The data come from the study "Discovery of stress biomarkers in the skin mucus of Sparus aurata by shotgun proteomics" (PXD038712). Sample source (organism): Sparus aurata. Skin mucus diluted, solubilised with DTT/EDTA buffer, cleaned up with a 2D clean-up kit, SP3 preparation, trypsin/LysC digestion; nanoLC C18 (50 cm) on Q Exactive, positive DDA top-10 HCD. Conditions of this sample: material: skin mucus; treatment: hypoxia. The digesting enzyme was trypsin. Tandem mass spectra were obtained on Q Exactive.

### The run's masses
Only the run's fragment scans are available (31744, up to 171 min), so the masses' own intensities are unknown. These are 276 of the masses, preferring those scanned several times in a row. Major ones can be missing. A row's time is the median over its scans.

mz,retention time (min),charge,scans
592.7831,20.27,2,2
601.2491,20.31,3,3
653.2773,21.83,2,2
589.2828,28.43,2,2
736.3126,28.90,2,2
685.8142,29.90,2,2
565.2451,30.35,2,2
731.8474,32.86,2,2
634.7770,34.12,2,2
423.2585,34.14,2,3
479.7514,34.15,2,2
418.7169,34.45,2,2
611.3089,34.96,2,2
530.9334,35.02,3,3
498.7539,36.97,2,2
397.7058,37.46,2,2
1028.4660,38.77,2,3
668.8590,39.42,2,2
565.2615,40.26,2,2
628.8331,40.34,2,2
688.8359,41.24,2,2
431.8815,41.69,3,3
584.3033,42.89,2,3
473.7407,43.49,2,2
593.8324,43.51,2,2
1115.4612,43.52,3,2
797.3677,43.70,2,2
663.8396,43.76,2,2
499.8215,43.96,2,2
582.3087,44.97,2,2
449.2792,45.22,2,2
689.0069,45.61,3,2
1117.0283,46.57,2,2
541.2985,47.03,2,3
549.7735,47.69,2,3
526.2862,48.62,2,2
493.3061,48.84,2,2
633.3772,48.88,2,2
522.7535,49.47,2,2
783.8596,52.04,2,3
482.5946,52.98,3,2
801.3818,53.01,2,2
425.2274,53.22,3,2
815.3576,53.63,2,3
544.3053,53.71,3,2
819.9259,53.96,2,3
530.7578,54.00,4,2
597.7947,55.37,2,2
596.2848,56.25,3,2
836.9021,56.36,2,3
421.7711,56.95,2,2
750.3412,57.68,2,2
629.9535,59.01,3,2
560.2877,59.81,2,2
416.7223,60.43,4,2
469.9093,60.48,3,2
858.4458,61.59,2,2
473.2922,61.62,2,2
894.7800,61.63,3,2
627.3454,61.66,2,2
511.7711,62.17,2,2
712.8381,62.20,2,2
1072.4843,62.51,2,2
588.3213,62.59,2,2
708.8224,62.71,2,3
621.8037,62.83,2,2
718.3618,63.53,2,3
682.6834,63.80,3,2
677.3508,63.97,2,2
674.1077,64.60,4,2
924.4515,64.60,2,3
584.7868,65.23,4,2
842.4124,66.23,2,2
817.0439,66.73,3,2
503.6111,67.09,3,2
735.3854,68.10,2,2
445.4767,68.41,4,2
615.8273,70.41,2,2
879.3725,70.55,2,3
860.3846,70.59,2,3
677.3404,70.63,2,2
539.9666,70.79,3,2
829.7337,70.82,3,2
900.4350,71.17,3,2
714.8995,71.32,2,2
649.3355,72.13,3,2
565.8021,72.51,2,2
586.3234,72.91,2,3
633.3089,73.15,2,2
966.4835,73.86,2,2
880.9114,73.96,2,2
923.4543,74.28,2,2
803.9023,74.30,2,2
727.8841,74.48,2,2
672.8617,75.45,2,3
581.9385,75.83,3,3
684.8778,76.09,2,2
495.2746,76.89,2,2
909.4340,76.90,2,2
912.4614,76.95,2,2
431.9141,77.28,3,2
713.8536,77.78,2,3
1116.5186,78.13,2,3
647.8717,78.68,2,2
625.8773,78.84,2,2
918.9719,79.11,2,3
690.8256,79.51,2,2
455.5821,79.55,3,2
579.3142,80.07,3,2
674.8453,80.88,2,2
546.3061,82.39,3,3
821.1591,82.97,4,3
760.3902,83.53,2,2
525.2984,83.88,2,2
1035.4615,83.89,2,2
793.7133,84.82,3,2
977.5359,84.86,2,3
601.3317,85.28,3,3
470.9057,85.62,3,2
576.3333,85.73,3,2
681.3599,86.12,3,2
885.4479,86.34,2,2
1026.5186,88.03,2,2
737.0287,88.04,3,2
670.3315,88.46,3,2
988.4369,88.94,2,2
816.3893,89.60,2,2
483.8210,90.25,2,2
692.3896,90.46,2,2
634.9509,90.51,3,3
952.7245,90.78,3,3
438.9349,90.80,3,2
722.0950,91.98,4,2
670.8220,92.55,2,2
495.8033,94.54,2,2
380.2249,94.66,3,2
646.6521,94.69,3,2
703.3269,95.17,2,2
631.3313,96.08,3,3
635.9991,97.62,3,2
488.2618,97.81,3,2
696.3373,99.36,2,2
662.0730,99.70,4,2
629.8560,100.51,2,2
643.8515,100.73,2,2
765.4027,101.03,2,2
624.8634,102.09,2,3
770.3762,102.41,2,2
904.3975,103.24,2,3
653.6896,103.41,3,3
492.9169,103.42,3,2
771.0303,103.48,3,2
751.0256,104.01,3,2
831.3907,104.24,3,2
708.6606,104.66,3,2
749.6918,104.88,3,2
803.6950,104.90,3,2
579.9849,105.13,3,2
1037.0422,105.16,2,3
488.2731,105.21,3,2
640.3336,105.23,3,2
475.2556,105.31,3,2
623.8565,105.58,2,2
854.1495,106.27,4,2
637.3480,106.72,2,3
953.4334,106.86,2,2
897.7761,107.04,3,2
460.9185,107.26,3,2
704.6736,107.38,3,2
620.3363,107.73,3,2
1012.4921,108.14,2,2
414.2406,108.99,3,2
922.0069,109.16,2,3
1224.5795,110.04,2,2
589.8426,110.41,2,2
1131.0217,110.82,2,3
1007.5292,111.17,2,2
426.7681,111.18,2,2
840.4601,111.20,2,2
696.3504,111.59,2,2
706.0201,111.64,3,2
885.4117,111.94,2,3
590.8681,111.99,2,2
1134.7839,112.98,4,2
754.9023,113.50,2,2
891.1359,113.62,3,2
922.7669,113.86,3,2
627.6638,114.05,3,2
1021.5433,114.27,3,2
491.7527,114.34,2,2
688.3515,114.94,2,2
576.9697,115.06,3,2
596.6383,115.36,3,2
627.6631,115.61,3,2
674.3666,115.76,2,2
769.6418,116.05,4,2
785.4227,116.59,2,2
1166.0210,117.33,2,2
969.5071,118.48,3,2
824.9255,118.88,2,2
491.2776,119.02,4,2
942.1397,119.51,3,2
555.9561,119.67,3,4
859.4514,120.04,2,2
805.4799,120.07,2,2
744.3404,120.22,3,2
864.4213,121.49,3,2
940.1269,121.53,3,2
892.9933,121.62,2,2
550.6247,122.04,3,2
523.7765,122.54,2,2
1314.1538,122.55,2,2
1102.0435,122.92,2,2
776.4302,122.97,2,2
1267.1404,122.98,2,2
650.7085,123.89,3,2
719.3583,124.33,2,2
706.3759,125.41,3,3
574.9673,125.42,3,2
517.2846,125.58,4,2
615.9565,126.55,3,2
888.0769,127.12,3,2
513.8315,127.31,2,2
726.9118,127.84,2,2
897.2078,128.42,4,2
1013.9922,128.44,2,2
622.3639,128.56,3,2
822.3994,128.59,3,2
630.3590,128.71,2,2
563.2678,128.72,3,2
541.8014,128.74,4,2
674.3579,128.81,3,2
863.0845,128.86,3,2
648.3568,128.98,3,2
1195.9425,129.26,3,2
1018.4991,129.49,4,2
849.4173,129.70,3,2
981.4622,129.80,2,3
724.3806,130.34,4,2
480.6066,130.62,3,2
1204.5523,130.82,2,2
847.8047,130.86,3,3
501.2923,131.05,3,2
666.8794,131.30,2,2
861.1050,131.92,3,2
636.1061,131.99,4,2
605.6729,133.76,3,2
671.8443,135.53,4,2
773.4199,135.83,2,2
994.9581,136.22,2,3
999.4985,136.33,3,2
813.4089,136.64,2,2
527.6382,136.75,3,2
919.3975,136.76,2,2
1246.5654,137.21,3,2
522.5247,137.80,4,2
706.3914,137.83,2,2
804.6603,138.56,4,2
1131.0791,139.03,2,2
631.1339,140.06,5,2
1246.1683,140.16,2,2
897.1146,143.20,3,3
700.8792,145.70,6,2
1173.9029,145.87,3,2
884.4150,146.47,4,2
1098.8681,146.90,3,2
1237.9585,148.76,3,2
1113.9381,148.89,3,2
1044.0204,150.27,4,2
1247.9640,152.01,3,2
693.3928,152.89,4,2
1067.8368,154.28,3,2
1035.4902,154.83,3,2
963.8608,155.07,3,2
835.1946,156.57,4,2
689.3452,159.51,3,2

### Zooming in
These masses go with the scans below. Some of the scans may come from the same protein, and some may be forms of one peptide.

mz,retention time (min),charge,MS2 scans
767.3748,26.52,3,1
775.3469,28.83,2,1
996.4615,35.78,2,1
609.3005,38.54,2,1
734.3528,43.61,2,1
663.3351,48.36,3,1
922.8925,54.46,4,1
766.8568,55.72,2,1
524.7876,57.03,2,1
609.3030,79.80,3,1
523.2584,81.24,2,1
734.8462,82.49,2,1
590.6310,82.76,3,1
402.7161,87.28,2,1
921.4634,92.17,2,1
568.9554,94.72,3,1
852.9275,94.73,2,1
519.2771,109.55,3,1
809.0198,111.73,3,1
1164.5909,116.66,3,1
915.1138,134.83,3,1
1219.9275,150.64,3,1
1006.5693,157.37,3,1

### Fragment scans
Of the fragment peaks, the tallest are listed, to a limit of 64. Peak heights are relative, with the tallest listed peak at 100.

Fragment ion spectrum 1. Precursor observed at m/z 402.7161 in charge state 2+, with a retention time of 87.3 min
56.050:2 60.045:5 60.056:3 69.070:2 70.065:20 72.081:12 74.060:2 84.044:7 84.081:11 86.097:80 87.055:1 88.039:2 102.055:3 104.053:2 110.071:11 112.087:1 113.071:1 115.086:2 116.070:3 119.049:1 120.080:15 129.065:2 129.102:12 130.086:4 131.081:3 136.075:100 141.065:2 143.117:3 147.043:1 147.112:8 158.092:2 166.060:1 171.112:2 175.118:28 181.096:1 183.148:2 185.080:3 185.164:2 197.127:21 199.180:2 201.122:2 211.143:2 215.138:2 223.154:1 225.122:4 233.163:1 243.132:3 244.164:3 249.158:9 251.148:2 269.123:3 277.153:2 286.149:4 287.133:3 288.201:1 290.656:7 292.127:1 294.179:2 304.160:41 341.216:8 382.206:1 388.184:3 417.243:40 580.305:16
Assignments: none made
Proposed sequence: none found

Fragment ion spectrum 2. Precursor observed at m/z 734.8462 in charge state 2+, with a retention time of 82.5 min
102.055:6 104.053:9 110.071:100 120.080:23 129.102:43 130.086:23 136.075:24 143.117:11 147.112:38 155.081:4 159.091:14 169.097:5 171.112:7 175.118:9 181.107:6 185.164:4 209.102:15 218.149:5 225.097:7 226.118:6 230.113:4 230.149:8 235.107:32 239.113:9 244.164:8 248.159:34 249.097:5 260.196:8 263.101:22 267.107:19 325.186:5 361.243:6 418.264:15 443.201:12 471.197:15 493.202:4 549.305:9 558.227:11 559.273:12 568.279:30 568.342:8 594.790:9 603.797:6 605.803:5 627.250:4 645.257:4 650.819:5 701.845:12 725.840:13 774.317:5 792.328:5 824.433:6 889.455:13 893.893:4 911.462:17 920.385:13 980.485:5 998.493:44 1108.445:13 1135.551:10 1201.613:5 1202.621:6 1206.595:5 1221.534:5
Assignments:
mz,ion
104.053,immonium M
110.071,immonium H
120.080,immonium F
129.102,y_1-H2O+
130.086,y_1-NH3+
143.117,int. GL-CO
147.112,y_1+
171.112,int. GL
181.107,int. AH-CO
209.102,int. AH
225.097,int. HS
230.149,y_2-H2O+
235.107,a_2+
248.159,y_2+
263.101,b_2+
361.243,y_3+
418.264,y_4+
443.201,a_4+
471.197,b_4+
549.305,y_5+
558.227,b_5+
559.273,y_10-H2O++
568.279,y_10++
594.790,y_11-H2O++
603.797,y_11++
627.250,b_6-H2O+
645.257,b_6+
725.840,p-H2O++
774.317,b_7-H2O+
792.328,b_7+
824.433,y_7+
911.462,y_8+
920.385,b_8+
980.485,y_9-H2O+
998.493,y_9+
1108.445,b_10+
1135.551,y_10+
1206.595,y_11+
1221.534,b_11+
Proposed sequence: DFAHSSFQMGLTK [99%]
From: Isocitrate dehydrogenase [NADP] (IDH1, A0A671YFF8)

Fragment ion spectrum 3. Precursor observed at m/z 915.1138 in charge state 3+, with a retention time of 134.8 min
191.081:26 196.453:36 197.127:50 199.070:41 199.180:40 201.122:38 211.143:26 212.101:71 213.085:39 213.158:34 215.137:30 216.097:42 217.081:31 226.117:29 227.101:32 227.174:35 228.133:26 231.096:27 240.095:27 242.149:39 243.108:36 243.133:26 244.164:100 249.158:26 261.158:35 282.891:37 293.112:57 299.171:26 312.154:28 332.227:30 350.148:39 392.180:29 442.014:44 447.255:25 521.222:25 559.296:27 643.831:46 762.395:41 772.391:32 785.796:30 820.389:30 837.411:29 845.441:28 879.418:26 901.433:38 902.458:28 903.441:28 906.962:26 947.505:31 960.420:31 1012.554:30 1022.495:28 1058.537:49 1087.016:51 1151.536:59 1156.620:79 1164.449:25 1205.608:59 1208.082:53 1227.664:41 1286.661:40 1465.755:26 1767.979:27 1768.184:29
Assignments:
mz,ion
201.122,b_2+
312.154,b_3-NH3+
772.391,y_13++
901.433,y_15++
1022.495,y_17++
1087.016,y_18++
1151.536,y_19++
1208.082,y_20++
Proposed sequence: ISQLEEELEEEQANVESLNDRLR [90%]
From: Myosin, heavy chain 11b, smooth muscle (LOC115575914, A0A671X4D1)

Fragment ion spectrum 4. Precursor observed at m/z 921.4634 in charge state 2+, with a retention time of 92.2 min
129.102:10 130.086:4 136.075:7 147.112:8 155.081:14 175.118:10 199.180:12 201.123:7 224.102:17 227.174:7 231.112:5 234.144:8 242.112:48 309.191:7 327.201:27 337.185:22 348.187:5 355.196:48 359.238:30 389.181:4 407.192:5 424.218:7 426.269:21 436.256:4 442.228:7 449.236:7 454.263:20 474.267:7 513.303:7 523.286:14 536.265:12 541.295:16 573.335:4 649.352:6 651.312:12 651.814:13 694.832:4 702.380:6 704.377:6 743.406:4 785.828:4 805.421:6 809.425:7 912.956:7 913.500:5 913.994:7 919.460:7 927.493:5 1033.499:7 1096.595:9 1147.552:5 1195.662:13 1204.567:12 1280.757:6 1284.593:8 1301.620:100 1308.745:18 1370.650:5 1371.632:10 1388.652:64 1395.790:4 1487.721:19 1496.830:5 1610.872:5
Assignments:
mz,ion
155.081,b_2+
175.118,y_1+
201.123,int. SL
224.102,b_3-H2O+
242.112,b_3+
327.201,a_4+
337.185,b_4-H2O+
355.196,b_4+
359.238,y_3+
426.269,a_5+
436.256,b_5-H2O+
454.263,b_5+
474.267,y_4+
513.303,a_6+
523.286,b_6-H2O+
541.295,b_6+
573.335,y_5+
651.312,y_12++
651.814,y_12++ isotope
694.832,y_13++
704.377,y_6+
805.421,y_7+
919.460,y_8+
1033.499,y_9+
1147.552,y_10+
1204.567,y_11+
1284.593,y_12-NH3+
1301.620,y_12+
1370.650,y_13-H2O+
1371.632,y_13-NH3+
1388.652,y_13+
1487.721,y_14+
Proposed sequence: PGSLVSPGNNNTMVDALR [99%]
From: STAM binding protein b (STAMBP, A0A671U357)

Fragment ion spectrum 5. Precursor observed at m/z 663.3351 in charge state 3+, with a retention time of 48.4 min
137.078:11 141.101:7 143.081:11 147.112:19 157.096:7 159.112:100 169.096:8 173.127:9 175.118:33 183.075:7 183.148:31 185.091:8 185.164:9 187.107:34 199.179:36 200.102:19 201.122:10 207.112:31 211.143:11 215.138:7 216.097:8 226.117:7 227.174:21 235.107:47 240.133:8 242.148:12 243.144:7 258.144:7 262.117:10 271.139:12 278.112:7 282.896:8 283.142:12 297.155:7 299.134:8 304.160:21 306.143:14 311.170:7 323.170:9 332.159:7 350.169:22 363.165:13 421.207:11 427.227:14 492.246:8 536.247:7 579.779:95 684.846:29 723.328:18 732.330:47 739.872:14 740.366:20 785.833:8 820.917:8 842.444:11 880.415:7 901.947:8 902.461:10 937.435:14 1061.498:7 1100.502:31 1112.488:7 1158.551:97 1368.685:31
Assignments:
mz,ion
143.081,int. AA
157.096,int. PS-CO
159.112,a_2+
169.096,b_2-H2O+
175.118,y_1+
183.148,int. PI-CO
185.091,int. PS
187.107,b_2+
200.102,int. AQ
207.112,int. YA-CO
211.143,int. PI
226.117,int. QP
235.107,int. YA
243.144,int. NK
271.139,int. AAQ
297.155,int. AQP
299.134,int. PSN
304.160,y_2+
306.143,int. YAA
332.159,b_3-H2O+
350.169,b_3+
421.207,b_4+
427.227,int. PSNK
492.246,b_5+
579.779,y_10++
684.846,y_12++
732.330,y_6+
739.872,y_13-H2O++
740.366,y_13-NH3++
1061.498,y_9+
1158.551,y_10+
1368.685,y_12+
Proposed sequence: SVYAAQPIPSNKPAMEER [99%]
From: cyclin-dependent kinase (CDK6, A0A671TN83)

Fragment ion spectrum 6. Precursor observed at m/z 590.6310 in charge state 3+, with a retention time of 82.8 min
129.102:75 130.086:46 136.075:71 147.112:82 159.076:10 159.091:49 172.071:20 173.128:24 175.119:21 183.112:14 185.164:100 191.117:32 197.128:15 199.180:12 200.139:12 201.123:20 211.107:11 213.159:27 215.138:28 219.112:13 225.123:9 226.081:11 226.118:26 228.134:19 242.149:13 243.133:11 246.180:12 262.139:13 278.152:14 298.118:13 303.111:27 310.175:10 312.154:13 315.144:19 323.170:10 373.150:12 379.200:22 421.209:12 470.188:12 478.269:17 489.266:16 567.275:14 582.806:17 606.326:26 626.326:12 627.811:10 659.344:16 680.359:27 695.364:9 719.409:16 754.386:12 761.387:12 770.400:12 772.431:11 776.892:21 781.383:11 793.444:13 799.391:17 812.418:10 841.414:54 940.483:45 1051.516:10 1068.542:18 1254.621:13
Assignments:
mz,ion
129.102,y_1-H2O+
130.086,y_1-NH3+
147.112,y_1+
159.091,immonium W
185.164,a_2+
213.159,b_2+
228.134,int. GAV
262.139,y_2+
303.111,int. NGM
310.175,b_3-NH3+
421.209,y_9++
489.266,y_5+
626.326,y_6+
627.811,y_12++
754.386,y_8+
841.414,y_9+
940.483,y_10+
1051.516,y_11-NH3+
1068.542,y_11+
1254.621,y_12+
Proposed sequence: VLNGMWQVSGAHGAVDK isolated at M+1 [80%] / VLN[Deamidated]GMWQVSGAHGAVDK [15%]
The extra dalton could be deamidation or an isotope peak.
From: Aldo-keto reductase family 1 member B7-like (LOC115585596, A0A671VUF3)

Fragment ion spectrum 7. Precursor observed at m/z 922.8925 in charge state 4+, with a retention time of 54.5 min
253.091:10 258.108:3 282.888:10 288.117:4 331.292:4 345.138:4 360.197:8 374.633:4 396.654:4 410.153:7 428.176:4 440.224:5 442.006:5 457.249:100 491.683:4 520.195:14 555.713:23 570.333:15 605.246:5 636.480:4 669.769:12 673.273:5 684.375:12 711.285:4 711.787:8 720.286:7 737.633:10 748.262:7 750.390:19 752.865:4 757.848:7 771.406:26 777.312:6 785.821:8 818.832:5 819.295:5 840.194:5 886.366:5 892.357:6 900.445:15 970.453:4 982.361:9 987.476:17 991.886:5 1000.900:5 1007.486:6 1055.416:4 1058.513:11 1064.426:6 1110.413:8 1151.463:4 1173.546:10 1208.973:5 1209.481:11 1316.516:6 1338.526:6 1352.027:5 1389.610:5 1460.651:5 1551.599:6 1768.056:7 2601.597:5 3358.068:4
Assignments:
mz,ion
253.091,b_2+
288.117,int. TAD
345.138,int. ETN
360.197,y_3+
374.633,b_6++
410.153,b_7++
440.224,y_4-NH3+
457.249,y_4+
491.683,b_8++
520.195,b_9++
555.713,b_10++
570.333,y_5+
605.246,b_11++
669.769,b_12++
684.375,y_6+
711.285,b_13-H2O++
711.787,b_13-H2O++ isotope
720.286,b_13++
748.262,b_6+
771.406,y_7+
777.312,b_14++
818.832,b_15-H2O++
819.295,b_7+
892.357,b_16++
900.445,y_8+
970.453,y_9-NH3+
982.361,b_8+
987.476,y_9+
991.886,b_18-NH3++
1055.416,b_19-H2O++
1058.513,y_10+
1064.426,b_19++
1110.413,b_10+
1173.546,y_11+
1209.481,b_11+
1338.526,b_12+
1389.610,y_13+
1460.651,y_14+
1551.599,b_29-NH3++
Proposed sequence: DHEDNHAYGAVETNTETDQTADTDASESNLPANR [99%]
From: FMR1 autosomal homolog 1 (FXR1, A0A671VF23)

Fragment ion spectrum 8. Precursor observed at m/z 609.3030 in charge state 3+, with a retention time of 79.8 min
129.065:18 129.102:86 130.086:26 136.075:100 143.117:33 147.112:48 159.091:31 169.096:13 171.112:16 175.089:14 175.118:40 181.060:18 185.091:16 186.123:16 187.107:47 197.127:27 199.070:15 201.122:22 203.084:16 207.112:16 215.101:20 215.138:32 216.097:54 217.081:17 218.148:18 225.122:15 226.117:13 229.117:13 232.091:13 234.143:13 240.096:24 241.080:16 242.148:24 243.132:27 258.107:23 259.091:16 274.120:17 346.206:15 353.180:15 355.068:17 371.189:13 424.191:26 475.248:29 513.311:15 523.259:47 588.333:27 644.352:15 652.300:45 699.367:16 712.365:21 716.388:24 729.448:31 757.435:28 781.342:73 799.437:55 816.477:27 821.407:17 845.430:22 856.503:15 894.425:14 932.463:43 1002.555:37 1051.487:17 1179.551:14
Assignments:
mz,ion
129.102,y_1-H2O+
130.086,y_1-NH3+
147.112,y_1+
201.122,y_2-NH3+
218.148,y_2+
346.206,y_3+
353.180,int. EQL-H2O
371.189,int. EQL
424.191,b_4+
475.248,y_4+
523.259,b_5+
588.333,y_5+
652.300,b_6+
699.367,y_6-NH3+
716.388,y_6+
781.342,b_7+
845.430,y_7+
894.425,b_8+
932.463,y_8+
Proposed sequence: HSQAVEELSEQLEQAK [99%]
From: Myosin, heavy chain 11b, smooth muscle (LOC115575914, A0A671X4D1)

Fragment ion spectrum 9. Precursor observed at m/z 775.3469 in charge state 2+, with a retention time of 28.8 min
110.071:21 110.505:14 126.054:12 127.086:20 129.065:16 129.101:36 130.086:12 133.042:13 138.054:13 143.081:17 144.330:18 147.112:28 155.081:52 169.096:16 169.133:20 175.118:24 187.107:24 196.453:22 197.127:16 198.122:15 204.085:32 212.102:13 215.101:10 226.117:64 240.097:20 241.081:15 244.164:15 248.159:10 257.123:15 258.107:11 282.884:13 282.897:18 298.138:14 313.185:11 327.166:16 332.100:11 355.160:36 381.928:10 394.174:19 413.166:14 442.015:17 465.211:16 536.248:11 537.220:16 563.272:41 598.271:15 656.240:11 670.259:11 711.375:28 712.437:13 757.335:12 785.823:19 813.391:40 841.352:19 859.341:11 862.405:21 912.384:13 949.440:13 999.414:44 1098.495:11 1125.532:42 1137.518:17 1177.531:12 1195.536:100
Assignments:
mz,ion
127.086,a_2+
129.101,y_1-H2O+
130.086,y_1-NH3+
133.042,immonium C(cam)
147.112,y_1+
155.081,b_2+
198.122,a_3+
226.117,b_3+
248.159,y_2+
298.138,int. PAE
327.166,a_4+
355.160,b_4+
598.271,y_11++
841.352,y_7+
912.384,y_8+
999.414,y_9+
1098.495,y_10+
1177.531,y_11-H2O+
1195.536,y_11+
Proposed sequence: GPAEPVSAC[Carbamidomethyl]SSC[Carbamidomethyl]VTK [90%]
From: Box C/D snoRNA protein 1 (ZNHIT6, A0A671XVS9)
Looks chimeric with: LAQQQAAC[Carbamidomethyl]GNAASTSGMQSNTPK/3 at m/z 774.36, with y_2+ 244.164, b_3+ 313.185, b_7+ 711.375, y_8+ 862.405, y_9+ 949.440, y_11+ 1137.518

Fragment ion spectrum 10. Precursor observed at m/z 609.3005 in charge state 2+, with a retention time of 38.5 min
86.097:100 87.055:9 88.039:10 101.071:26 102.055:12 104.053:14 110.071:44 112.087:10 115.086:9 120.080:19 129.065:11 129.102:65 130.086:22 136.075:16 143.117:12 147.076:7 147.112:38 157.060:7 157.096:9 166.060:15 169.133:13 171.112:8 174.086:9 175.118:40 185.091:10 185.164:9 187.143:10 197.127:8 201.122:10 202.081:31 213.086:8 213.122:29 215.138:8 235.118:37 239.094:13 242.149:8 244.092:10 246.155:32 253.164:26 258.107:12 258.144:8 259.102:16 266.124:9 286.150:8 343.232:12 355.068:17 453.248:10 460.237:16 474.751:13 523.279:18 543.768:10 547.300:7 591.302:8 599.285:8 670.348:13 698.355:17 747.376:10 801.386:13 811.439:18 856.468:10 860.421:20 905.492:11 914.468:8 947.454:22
Assignments:
mz,ion
87.055,a_1+
88.039,immonium D
101.071,immonium Q
129.102,y_1-H2O+
130.086,y_1-NH3+
147.112,y_1+
174.086,a_2+
201.122,y_2-NH3+
202.081,b_2+
259.102,b_3+
543.768,y_11-NH3++
860.421,y_8+
Proposed sequence: NSGVAQADWAAK [90%]
From: Myosin, heavy chain 11b, smooth muscle (LOC115575914, A0A671X4D1)

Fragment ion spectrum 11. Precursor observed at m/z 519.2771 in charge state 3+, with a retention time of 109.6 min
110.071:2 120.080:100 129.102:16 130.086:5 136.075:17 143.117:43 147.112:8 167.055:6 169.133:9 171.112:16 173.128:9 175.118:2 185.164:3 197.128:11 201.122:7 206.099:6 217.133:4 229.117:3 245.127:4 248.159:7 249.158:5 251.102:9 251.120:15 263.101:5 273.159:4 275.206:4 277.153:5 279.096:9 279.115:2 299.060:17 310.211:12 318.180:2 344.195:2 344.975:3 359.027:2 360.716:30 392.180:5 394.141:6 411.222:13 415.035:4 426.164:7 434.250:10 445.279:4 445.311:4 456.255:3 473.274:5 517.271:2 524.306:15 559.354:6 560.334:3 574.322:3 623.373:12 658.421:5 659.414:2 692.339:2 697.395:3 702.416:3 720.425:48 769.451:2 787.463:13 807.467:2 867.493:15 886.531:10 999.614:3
Assignments:
mz,ion
120.080,immonium F
129.102,y_1-H2O+
130.086,y_1-NH3+
136.075,immonium Y
147.112,y_1+
251.120,a_2+
275.206,y_2+
279.115,b_2+
392.180,int. DYL
394.141,b_3+
426.164,int. FDY
445.311,y_4+
559.354,y_5+
658.421,y_6+
769.451,y_7-H2O+
787.463,y_7+
886.531,y_8+
999.614,y_9+
Proposed sequence: MFDYLVEVNGLKK [99%]
From: HD domain-containing protein (LOC115585100, A0A671W541)

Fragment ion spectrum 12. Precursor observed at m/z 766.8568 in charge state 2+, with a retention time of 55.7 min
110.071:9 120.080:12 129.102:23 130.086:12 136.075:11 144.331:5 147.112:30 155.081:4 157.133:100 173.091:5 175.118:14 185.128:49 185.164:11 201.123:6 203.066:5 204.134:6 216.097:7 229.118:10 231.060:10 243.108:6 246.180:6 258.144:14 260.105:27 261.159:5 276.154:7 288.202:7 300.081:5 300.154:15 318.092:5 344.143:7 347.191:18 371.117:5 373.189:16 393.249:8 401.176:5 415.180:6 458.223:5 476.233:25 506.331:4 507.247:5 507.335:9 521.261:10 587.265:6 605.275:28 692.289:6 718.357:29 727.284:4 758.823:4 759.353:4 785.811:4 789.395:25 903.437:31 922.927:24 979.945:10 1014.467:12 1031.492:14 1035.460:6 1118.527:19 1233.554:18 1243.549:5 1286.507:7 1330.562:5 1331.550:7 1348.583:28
Assignments:
mz,ion
129.102,y_1-H2O+
130.086,y_1-NH3+
147.112,y_1+
157.133,a_2+
185.128,b_2+
201.123,int. LD-CO
203.066,int. DS
216.097,int. SQ
229.118,int. LD
231.060,int. DD
243.108,int. QN
258.144,y_2-H2O+
276.154,y_2+
300.081,int. DDS-H2O
300.154,b_3+
318.092,int. DDS
344.143,int. LDD
347.191,y_3+
401.176,int. SQNA
415.180,b_4+
458.223,y_4-H2O+
476.233,y_4+
507.247,y_9-H2O++
587.265,y_5-H2O+
605.275,y_5+
718.357,y_6+
727.284,b_7-NH3+
789.395,y_7+
903.437,y_8+
1014.467,y_9-NH3+
1031.492,y_9+
1118.527,y_10+
1233.554,y_11+
1330.562,y_12-H2O+
1331.550,y_12-NH3+
1348.583,y_12+
Proposed sequence: ALDDSQNALEEAEK [99%]
From: Myosin, heavy chain 11b, smooth muscle (LOC115575914, A0A671X4D1)

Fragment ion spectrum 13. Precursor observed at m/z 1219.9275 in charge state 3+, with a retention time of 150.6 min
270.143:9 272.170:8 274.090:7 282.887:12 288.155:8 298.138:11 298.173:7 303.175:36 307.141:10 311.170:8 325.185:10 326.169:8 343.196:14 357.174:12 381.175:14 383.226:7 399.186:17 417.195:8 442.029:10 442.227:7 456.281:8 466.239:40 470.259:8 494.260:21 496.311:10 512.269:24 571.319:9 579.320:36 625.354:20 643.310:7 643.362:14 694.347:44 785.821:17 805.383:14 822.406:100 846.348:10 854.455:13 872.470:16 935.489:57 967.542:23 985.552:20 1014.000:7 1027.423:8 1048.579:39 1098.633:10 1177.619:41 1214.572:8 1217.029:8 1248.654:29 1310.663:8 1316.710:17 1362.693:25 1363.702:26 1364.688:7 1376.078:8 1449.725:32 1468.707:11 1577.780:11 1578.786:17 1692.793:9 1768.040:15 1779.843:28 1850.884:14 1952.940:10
Assignments:
mz,ion
288.155,a_3+
298.138,b_3-H2O+
303.175,y_2+
325.185,int. LTQ-H2O
343.196,int. LTQ
357.174,int. LQD
399.186,b_4-H2O+
417.195,b_4+
456.281,int. LLTQ
466.239,y_3+
470.259,int. LLQD
512.269,b_5-H2O+
579.320,y_4+
625.354,b_6-H2O+
643.362,b_6+
694.347,y_5+
805.383,y_6-NH3+
822.406,y_6+
854.455,b_8-H2O+
872.470,b_8+
935.489,y_7+
967.542,b_9-H2O+
985.552,b_9+
1048.579,y_8+
1098.633,b_10+
1177.619,y_9+
1248.654,y_10+
1362.693,y_11+
1363.702,y_11+ isotope
1449.725,y_12+
1577.780,y_13+
1578.786,y_13+ isotope
1692.793,y_14+
1779.843,y_15+
1850.884,y_16+
Proposed sequence: ESVTLLTQLLQDYDSTASDQSNAELIQDLYQR [99%]
From: Golgi associated, gamma adaptin ear containing, ARF binding protein 1 (GGA1, A0A671UX14)

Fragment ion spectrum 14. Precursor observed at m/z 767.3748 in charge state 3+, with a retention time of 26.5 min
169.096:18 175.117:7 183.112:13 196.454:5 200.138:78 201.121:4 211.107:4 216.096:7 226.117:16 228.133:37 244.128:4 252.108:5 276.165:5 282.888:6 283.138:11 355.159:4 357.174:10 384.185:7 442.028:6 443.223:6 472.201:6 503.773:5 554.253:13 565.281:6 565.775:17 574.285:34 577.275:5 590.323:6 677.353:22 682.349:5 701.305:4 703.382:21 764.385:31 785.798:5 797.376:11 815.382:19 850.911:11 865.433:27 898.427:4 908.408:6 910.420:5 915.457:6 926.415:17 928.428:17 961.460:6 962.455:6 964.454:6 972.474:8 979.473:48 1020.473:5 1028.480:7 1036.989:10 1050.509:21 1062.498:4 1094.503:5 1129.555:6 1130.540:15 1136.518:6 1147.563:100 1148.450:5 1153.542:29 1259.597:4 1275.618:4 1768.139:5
Assignments:
mz,ion
169.096,int. PA
175.117,y_1+
183.112,int. TV-H2O
200.138,a_2+
201.121,int. TV
211.107,b_2-NH3+
216.096,int. NT
226.117,int. PQ
228.133,b_2+
244.128,int. DK
276.165,y_2+
283.138,int. GPQ
357.174,b_3+
384.185,int. PANT
472.201,b_4+
554.253,int. PSSGPQ
565.281,y_11-H2O++
565.775,y_11-NH3++
574.285,y_11++
577.275,b_11++
590.323,y_5+
677.353,y_6+
764.385,y_7+
850.911,y_17++
865.433,y_8+
910.420,b_9-H2O+
928.428,b_9+
961.460,y_9-H2O+
962.455,y_9-NH3+
972.474,y_19++
979.473,y_9+
1028.480,y_20-NH3++
1036.989,y_20++
1050.509,y_10+
1129.555,y_11-H2O+
1130.540,y_11-NH3+
1136.518,b_11-NH3+
1147.563,y_11+
1153.542,b_11+
1275.618,y_12+
Proposed sequence: NLEDKPSSGPQPANTSSNTVTR [99%]
From: PHD finger protein 3 (phf3, A0A671WWN7)

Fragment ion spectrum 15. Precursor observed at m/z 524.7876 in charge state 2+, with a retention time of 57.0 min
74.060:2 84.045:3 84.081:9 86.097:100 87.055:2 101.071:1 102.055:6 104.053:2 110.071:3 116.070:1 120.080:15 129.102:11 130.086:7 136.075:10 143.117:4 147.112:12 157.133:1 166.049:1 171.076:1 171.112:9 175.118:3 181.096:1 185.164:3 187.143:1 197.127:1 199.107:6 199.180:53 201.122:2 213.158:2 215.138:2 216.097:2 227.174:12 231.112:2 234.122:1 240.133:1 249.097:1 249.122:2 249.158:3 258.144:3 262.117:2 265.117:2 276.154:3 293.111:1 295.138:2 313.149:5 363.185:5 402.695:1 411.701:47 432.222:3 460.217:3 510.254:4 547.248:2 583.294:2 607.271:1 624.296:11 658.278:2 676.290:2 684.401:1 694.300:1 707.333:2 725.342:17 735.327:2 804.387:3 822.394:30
Assignments:
mz,ion
74.060,immonium T
84.045,immonium E-H2O
84.081,immonium K-NH3
86.097,immonium L/I
87.055,immonium N
102.055,immonium E
120.080,immonium F
129.102,y_1-H2O+
130.086,y_1-NH3+
147.112,y_1+
171.112,int. PT-CO
181.096,int. PT-H2O
199.107,int. PT
199.180,a_2+
216.097,int. TN
227.174,b_2+
234.122,int. NF-CO
258.144,y_2-H2O+
262.117,int. NF
276.154,y_2+
295.138,int. PTN-H2O
313.149,int. PTN
363.185,y_3+
402.695,y_7-H2O++
411.701,y_7++
460.217,int. PTNF
510.254,y_4+
547.248,int. PTNFS
607.271,y_5-NH3+
624.296,y_5+
676.290,int. PTNFSE
707.333,y_6-H2O+
725.342,y_6+
804.387,y_7-H2O+
822.394,y_7+
Proposed sequence: LLPTNFSEK [99%]
From: a variant or close relative of HD domain-containing protein (LOC115585100, A0A671W541)

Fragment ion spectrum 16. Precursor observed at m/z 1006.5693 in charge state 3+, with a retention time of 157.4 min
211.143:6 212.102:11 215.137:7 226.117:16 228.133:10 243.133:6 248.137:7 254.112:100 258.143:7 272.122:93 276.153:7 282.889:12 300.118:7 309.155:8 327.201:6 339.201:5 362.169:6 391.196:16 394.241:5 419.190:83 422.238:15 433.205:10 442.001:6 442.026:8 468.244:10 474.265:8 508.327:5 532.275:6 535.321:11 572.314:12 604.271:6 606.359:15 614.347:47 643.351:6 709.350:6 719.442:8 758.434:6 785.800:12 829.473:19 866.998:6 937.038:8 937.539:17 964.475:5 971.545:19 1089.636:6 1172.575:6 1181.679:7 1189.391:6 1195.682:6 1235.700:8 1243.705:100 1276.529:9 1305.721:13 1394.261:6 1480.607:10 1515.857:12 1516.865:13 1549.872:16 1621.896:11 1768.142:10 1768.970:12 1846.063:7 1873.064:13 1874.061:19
Assignments: none made
Proposed sequence: not identified

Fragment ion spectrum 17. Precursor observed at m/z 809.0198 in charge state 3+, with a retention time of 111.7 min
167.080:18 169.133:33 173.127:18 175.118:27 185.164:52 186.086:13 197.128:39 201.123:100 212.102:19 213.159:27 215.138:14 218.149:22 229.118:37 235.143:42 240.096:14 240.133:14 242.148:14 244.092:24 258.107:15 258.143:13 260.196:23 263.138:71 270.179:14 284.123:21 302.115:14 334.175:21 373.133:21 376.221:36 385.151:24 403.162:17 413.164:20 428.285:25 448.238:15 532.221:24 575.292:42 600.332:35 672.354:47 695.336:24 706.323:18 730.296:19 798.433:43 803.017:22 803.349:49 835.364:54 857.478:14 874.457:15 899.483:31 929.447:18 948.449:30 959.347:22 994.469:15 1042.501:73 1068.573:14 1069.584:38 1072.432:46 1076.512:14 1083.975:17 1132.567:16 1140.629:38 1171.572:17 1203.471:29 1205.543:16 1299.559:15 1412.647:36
Assignments:
mz,ion
201.123,y_2-NH3+
218.149,y_2+
448.238,y_4+
706.323,y_6+
730.296,b_12-H2O++
803.017,p-H2O+++
803.349,p-NH3+++
835.364,y_7+
948.449,y_8+
959.347,b_8-NH3+
1072.432,b_9-NH3+
1076.512,y_9+
1203.471,b_10-NH3+
1205.543,y_10+
Proposed sequence: QMEDDRNSLMEQLEEETEAK [90%]
From: Myosin, heavy chain 11b, smooth muscle (LOC115575914, A0A671X4D1)

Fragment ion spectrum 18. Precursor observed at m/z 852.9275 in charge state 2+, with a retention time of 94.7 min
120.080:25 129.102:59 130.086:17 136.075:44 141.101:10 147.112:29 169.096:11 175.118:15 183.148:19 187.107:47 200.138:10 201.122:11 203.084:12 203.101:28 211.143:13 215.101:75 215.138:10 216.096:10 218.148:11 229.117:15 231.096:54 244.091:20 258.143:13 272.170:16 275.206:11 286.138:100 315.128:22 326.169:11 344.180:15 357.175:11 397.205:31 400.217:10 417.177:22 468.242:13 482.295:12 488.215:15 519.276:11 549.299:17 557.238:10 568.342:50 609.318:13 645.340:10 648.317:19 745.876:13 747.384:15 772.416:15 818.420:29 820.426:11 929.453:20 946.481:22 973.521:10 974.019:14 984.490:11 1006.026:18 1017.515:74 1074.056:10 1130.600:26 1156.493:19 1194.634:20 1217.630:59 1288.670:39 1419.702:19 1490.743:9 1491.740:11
Assignments:
mz,ion
129.102,y_1-H2O+
130.086,y_1-NH3+
147.112,y_1+
187.107,a_2+
201.122,int. SL
203.084,int. AM
215.101,b_2+
229.117,int. VE
258.143,a_3+
275.206,y_2+
286.138,b_3+
400.217,int. SLAQ
417.177,b_4+
488.215,b_5+
519.276,y_4+
557.238,b_6-H2O+
609.318,y_11++
648.317,y_5+
745.876,y_14++
747.384,y_6+
818.420,y_7+
929.453,y_8-NH3+
946.481,y_8+
1017.515,y_9+
1130.600,y_10+
1217.630,y_11+
1288.670,y_12+
1419.702,y_13+
1490.743,y_14+
1491.740,y_14+ isotope
Proposed sequence: DVAMASLAQAVEDEKK [99%]
From: ATP synthase subunit b (ATP5PB, A0A671TKW0)

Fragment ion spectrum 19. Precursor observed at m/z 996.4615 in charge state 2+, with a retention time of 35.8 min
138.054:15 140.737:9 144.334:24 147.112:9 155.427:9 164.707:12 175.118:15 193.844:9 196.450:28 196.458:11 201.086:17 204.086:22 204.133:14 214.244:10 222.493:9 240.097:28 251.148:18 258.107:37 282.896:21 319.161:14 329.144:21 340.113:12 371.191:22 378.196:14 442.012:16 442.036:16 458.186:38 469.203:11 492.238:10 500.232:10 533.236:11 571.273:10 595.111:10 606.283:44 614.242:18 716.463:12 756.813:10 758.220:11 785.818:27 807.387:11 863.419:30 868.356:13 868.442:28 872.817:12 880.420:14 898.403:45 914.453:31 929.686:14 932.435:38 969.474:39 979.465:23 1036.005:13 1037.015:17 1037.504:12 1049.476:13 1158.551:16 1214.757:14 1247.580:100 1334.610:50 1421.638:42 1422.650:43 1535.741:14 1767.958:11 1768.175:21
Assignments:
mz,ion
147.112,y_1+
201.086,b_2+
204.133,y_2+
329.144,b_3+
371.191,int. QEL
378.196,y_4+
458.186,b_4+
492.238,y_5+
500.232,int. EQEL
571.273,b_5+
606.283,y_6+
863.419,y_9+
1049.476,y_11+
1247.580,y_13+
1334.610,y_14+
1421.638,y_15+
1422.650,y_15+ isotope
Proposed sequence: AEQELSSPTDASAVNNSSGK [99%]
From: PHD finger protein 3 (phf3, A0A671WWN7)

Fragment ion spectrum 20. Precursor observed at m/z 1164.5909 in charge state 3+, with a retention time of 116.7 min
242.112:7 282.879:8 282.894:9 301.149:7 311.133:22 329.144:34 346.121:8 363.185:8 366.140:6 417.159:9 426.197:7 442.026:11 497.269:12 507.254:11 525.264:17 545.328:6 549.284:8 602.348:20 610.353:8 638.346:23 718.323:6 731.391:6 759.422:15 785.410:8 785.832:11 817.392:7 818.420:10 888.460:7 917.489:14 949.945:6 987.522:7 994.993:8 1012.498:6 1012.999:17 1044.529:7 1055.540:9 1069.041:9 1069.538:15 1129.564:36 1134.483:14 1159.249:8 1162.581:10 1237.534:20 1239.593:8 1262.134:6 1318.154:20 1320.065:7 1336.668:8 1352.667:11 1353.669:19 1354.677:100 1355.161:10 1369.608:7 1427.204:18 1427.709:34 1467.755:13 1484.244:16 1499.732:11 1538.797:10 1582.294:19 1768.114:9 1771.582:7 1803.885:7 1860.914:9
Assignments: none made
Proposed sequence: none found

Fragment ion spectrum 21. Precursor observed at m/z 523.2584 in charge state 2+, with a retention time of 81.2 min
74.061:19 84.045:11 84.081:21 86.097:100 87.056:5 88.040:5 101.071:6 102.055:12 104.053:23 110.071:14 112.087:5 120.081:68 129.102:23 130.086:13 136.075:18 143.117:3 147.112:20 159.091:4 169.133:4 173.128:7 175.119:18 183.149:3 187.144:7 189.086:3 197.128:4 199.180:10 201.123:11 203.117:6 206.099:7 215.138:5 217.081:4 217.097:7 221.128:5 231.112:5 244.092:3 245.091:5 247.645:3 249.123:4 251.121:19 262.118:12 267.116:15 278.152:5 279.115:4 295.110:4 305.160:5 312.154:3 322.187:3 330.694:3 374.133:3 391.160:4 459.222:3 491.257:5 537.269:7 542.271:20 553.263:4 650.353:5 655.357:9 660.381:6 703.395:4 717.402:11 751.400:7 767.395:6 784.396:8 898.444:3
Assignments:
mz,ion
84.045,immonium E-H2O
86.097,immonium L/I
87.056,immonium N
102.055,immonium E
112.087,immonium R-NH3
120.081,immonium F
136.075,immonium Y
175.119,y_1+
244.092,int. NE
245.091,b_2-NH3+
262.118,b_2+
305.160,y_2-NH3+
322.187,y_2+
374.133,b_3-NH3+
391.160,b_3+
542.271,y_4+
655.357,y_5+
784.396,y_6+
898.444,y_7+
Proposed sequence: FNEIGYFR [99%]
From: STAM binding protein b (STAMBP, A0A671U357)

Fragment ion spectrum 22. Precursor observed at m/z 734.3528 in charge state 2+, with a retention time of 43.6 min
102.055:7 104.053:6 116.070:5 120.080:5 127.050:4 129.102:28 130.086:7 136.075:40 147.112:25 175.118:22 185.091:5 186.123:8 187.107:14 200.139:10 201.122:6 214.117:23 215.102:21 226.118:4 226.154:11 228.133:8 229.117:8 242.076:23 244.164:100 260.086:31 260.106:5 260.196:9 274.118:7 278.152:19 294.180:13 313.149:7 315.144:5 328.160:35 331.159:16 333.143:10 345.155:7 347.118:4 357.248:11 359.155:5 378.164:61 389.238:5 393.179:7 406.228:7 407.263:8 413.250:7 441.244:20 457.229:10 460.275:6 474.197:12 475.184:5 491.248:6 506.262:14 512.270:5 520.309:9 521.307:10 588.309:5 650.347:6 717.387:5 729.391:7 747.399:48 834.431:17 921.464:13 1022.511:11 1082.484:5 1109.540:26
Assignments:
mz,ion
120.080,immonium F
127.050,b_2-H2O+
129.102,y_1-H2O+
130.086,y_1-NH3+
147.112,y_1+
242.076,b_3-H2O+
260.086,b_3+
331.159,a_4+
359.155,b_4+
406.228,y_4+
650.347,y_6+
729.391,y_7-H2O+
747.399,y_7+
834.431,y_8+
921.464,y_9+
1022.511,y_10+
1109.540,y_11+
Proposed sequence: GSDVSTSSPPFSATK [99%]
From: TBC1 domain family member 5 (TBC1D5, A0A671XZN6)

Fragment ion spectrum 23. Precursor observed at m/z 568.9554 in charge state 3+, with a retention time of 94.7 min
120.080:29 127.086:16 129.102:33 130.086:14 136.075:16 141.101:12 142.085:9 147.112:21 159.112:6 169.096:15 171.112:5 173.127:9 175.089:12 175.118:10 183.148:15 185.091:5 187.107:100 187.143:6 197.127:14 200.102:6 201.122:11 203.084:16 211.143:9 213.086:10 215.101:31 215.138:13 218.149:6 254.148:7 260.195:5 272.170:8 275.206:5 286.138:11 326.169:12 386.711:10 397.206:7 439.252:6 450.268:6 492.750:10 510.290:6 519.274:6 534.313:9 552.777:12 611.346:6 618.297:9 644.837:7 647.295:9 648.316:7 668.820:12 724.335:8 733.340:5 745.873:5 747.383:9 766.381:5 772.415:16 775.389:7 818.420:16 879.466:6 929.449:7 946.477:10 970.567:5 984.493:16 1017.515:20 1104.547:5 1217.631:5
Same neutral mass as scan 18, at another charge and at about the same time. Shared peaks include scan 18's y_4+, y_5+, y_6+, y_7+, y_8+, y_9+, y_11+ and y_14++.
Assignments:
mz,ion
129.102,y_1-H2O+
130.086,y_1-NH3+
147.112,y_1+
187.107,a_2+
215.101,b_2+
275.206,y_2+
286.138,b_3+
519.274,y_4+
644.837,y_12++
648.316,y_5+
745.873,y_14++
747.383,y_6+
818.420,y_7+
929.449,y_8-NH3+
946.477,y_8+
1017.515,y_9+
1217.631,y_11+
Proposed sequence: DVAMASLAQAVEDEKK [98%]
From: ATP synthase subunit b (ATP5PB, A0A671TKW0)
Looks chimeric with: APLDIPIPDPAKEEAK/3 at m/z 568.64, with b_2+ 169.096, y_2+ 218.149, b_4+ 397.206, b_5+ 510.290, y_7+ 772.415, y_9+ 984.493

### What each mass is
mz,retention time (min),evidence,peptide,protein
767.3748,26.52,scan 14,NLEDKPSSGPQPANTSSNTVTR,phf3
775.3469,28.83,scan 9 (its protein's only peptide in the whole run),GPAEPVSAC[Carbamidomethyl]SSC[Carbamidomethyl]VTK,ZNHIT6 (rests on one peptide)
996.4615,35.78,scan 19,AEQELSSPTDASAVNNSSGK,phf3
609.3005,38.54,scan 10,NSGVAQADWAAK,"Myosin, heavy chain 11b, smooth muscle (A0A671X4D1)"
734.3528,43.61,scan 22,GSDVSTSSPPFSATK,TBC1D5
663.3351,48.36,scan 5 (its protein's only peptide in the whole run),SVYAAQPIPSNKPAMEER,CDK6 (rests on one peptide)
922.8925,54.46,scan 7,DHEDNHAYGAVETNTETDQTADTDASESNLPANR,FXR1
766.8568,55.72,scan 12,ALDDSQNALEEAEK,"Myosin, heavy chain 11b, smooth muscle (A0A671X4D1)"
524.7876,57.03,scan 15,LLPTNFSEK,a variant or close relative of HD domain-containing protein (A0A671W541)
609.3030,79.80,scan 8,HSQAVEELSEQLEQAK,"Myosin, heavy chain 11b, smooth muscle (A0A671X4D1)"
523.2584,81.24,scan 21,FNEIGYFR,STAMBP
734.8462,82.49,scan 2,DFAHSSFQMGLTK,IDH1
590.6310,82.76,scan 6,VLNGMWQVSGAHGAVDK isolated at M+1 (uncertain),Aldo-keto reductase family 1 member B7-like (A0A671VUF3)
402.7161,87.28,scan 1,unlabelled,-
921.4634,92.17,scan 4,PGSLVSPGNNNTMVDALR,STAMBP
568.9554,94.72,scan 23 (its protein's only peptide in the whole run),DVAMASLAQAVEDEKK,ATP5PB (rests on one peptide)
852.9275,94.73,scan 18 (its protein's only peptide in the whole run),DVAMASLAQAVEDEKK,ATP5PB (rests on one peptide)
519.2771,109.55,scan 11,MFDYLVEVNGLKK,HD domain-containing protein (A0A671W541)
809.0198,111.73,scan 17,QMEDDRNSLMEQLEEETEAK,"Myosin, heavy chain 11b, smooth muscle (A0A671X4D1)"
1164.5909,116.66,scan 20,unlabelled,-
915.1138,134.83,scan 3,ISQLEEELEEEQANVESLNDRLR,"Myosin, heavy chain 11b, smooth muscle (A0A671X4D1)"
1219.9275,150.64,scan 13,ESVTLLTQLLQDYDSTASDQSNAELIQDLYQR,GGA1
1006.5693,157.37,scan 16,unlabelled,-

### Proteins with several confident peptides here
- Scans 3, 8, 10, 12 and 17: 5 peptides of Myosin, heavy chain 11b, smooth muscle (LOC115575914, A0A671X4D1). These scans cover residues 20-31, 1198-1213, 1337-1356, 1488-1501 and 1735-1757 of its 1997 residues.
- Scans 4 and 21: 2 peptides of STAM binding protein b (STAMBP, A0A671U357). These scans cover residues 249-266 and 382-389 of its 443 residues.
- Scans 11 and 15: 2 peptides of HD domain-containing protein (LOC115585100, A0A671W541) or of its close relatives.
- Scans 14 and 19: 2 peptides of PHD finger protein 3 (phf3, A0A671WWN7). These scans cover residues 114-135 and 1274-1293 of its 1679 residues.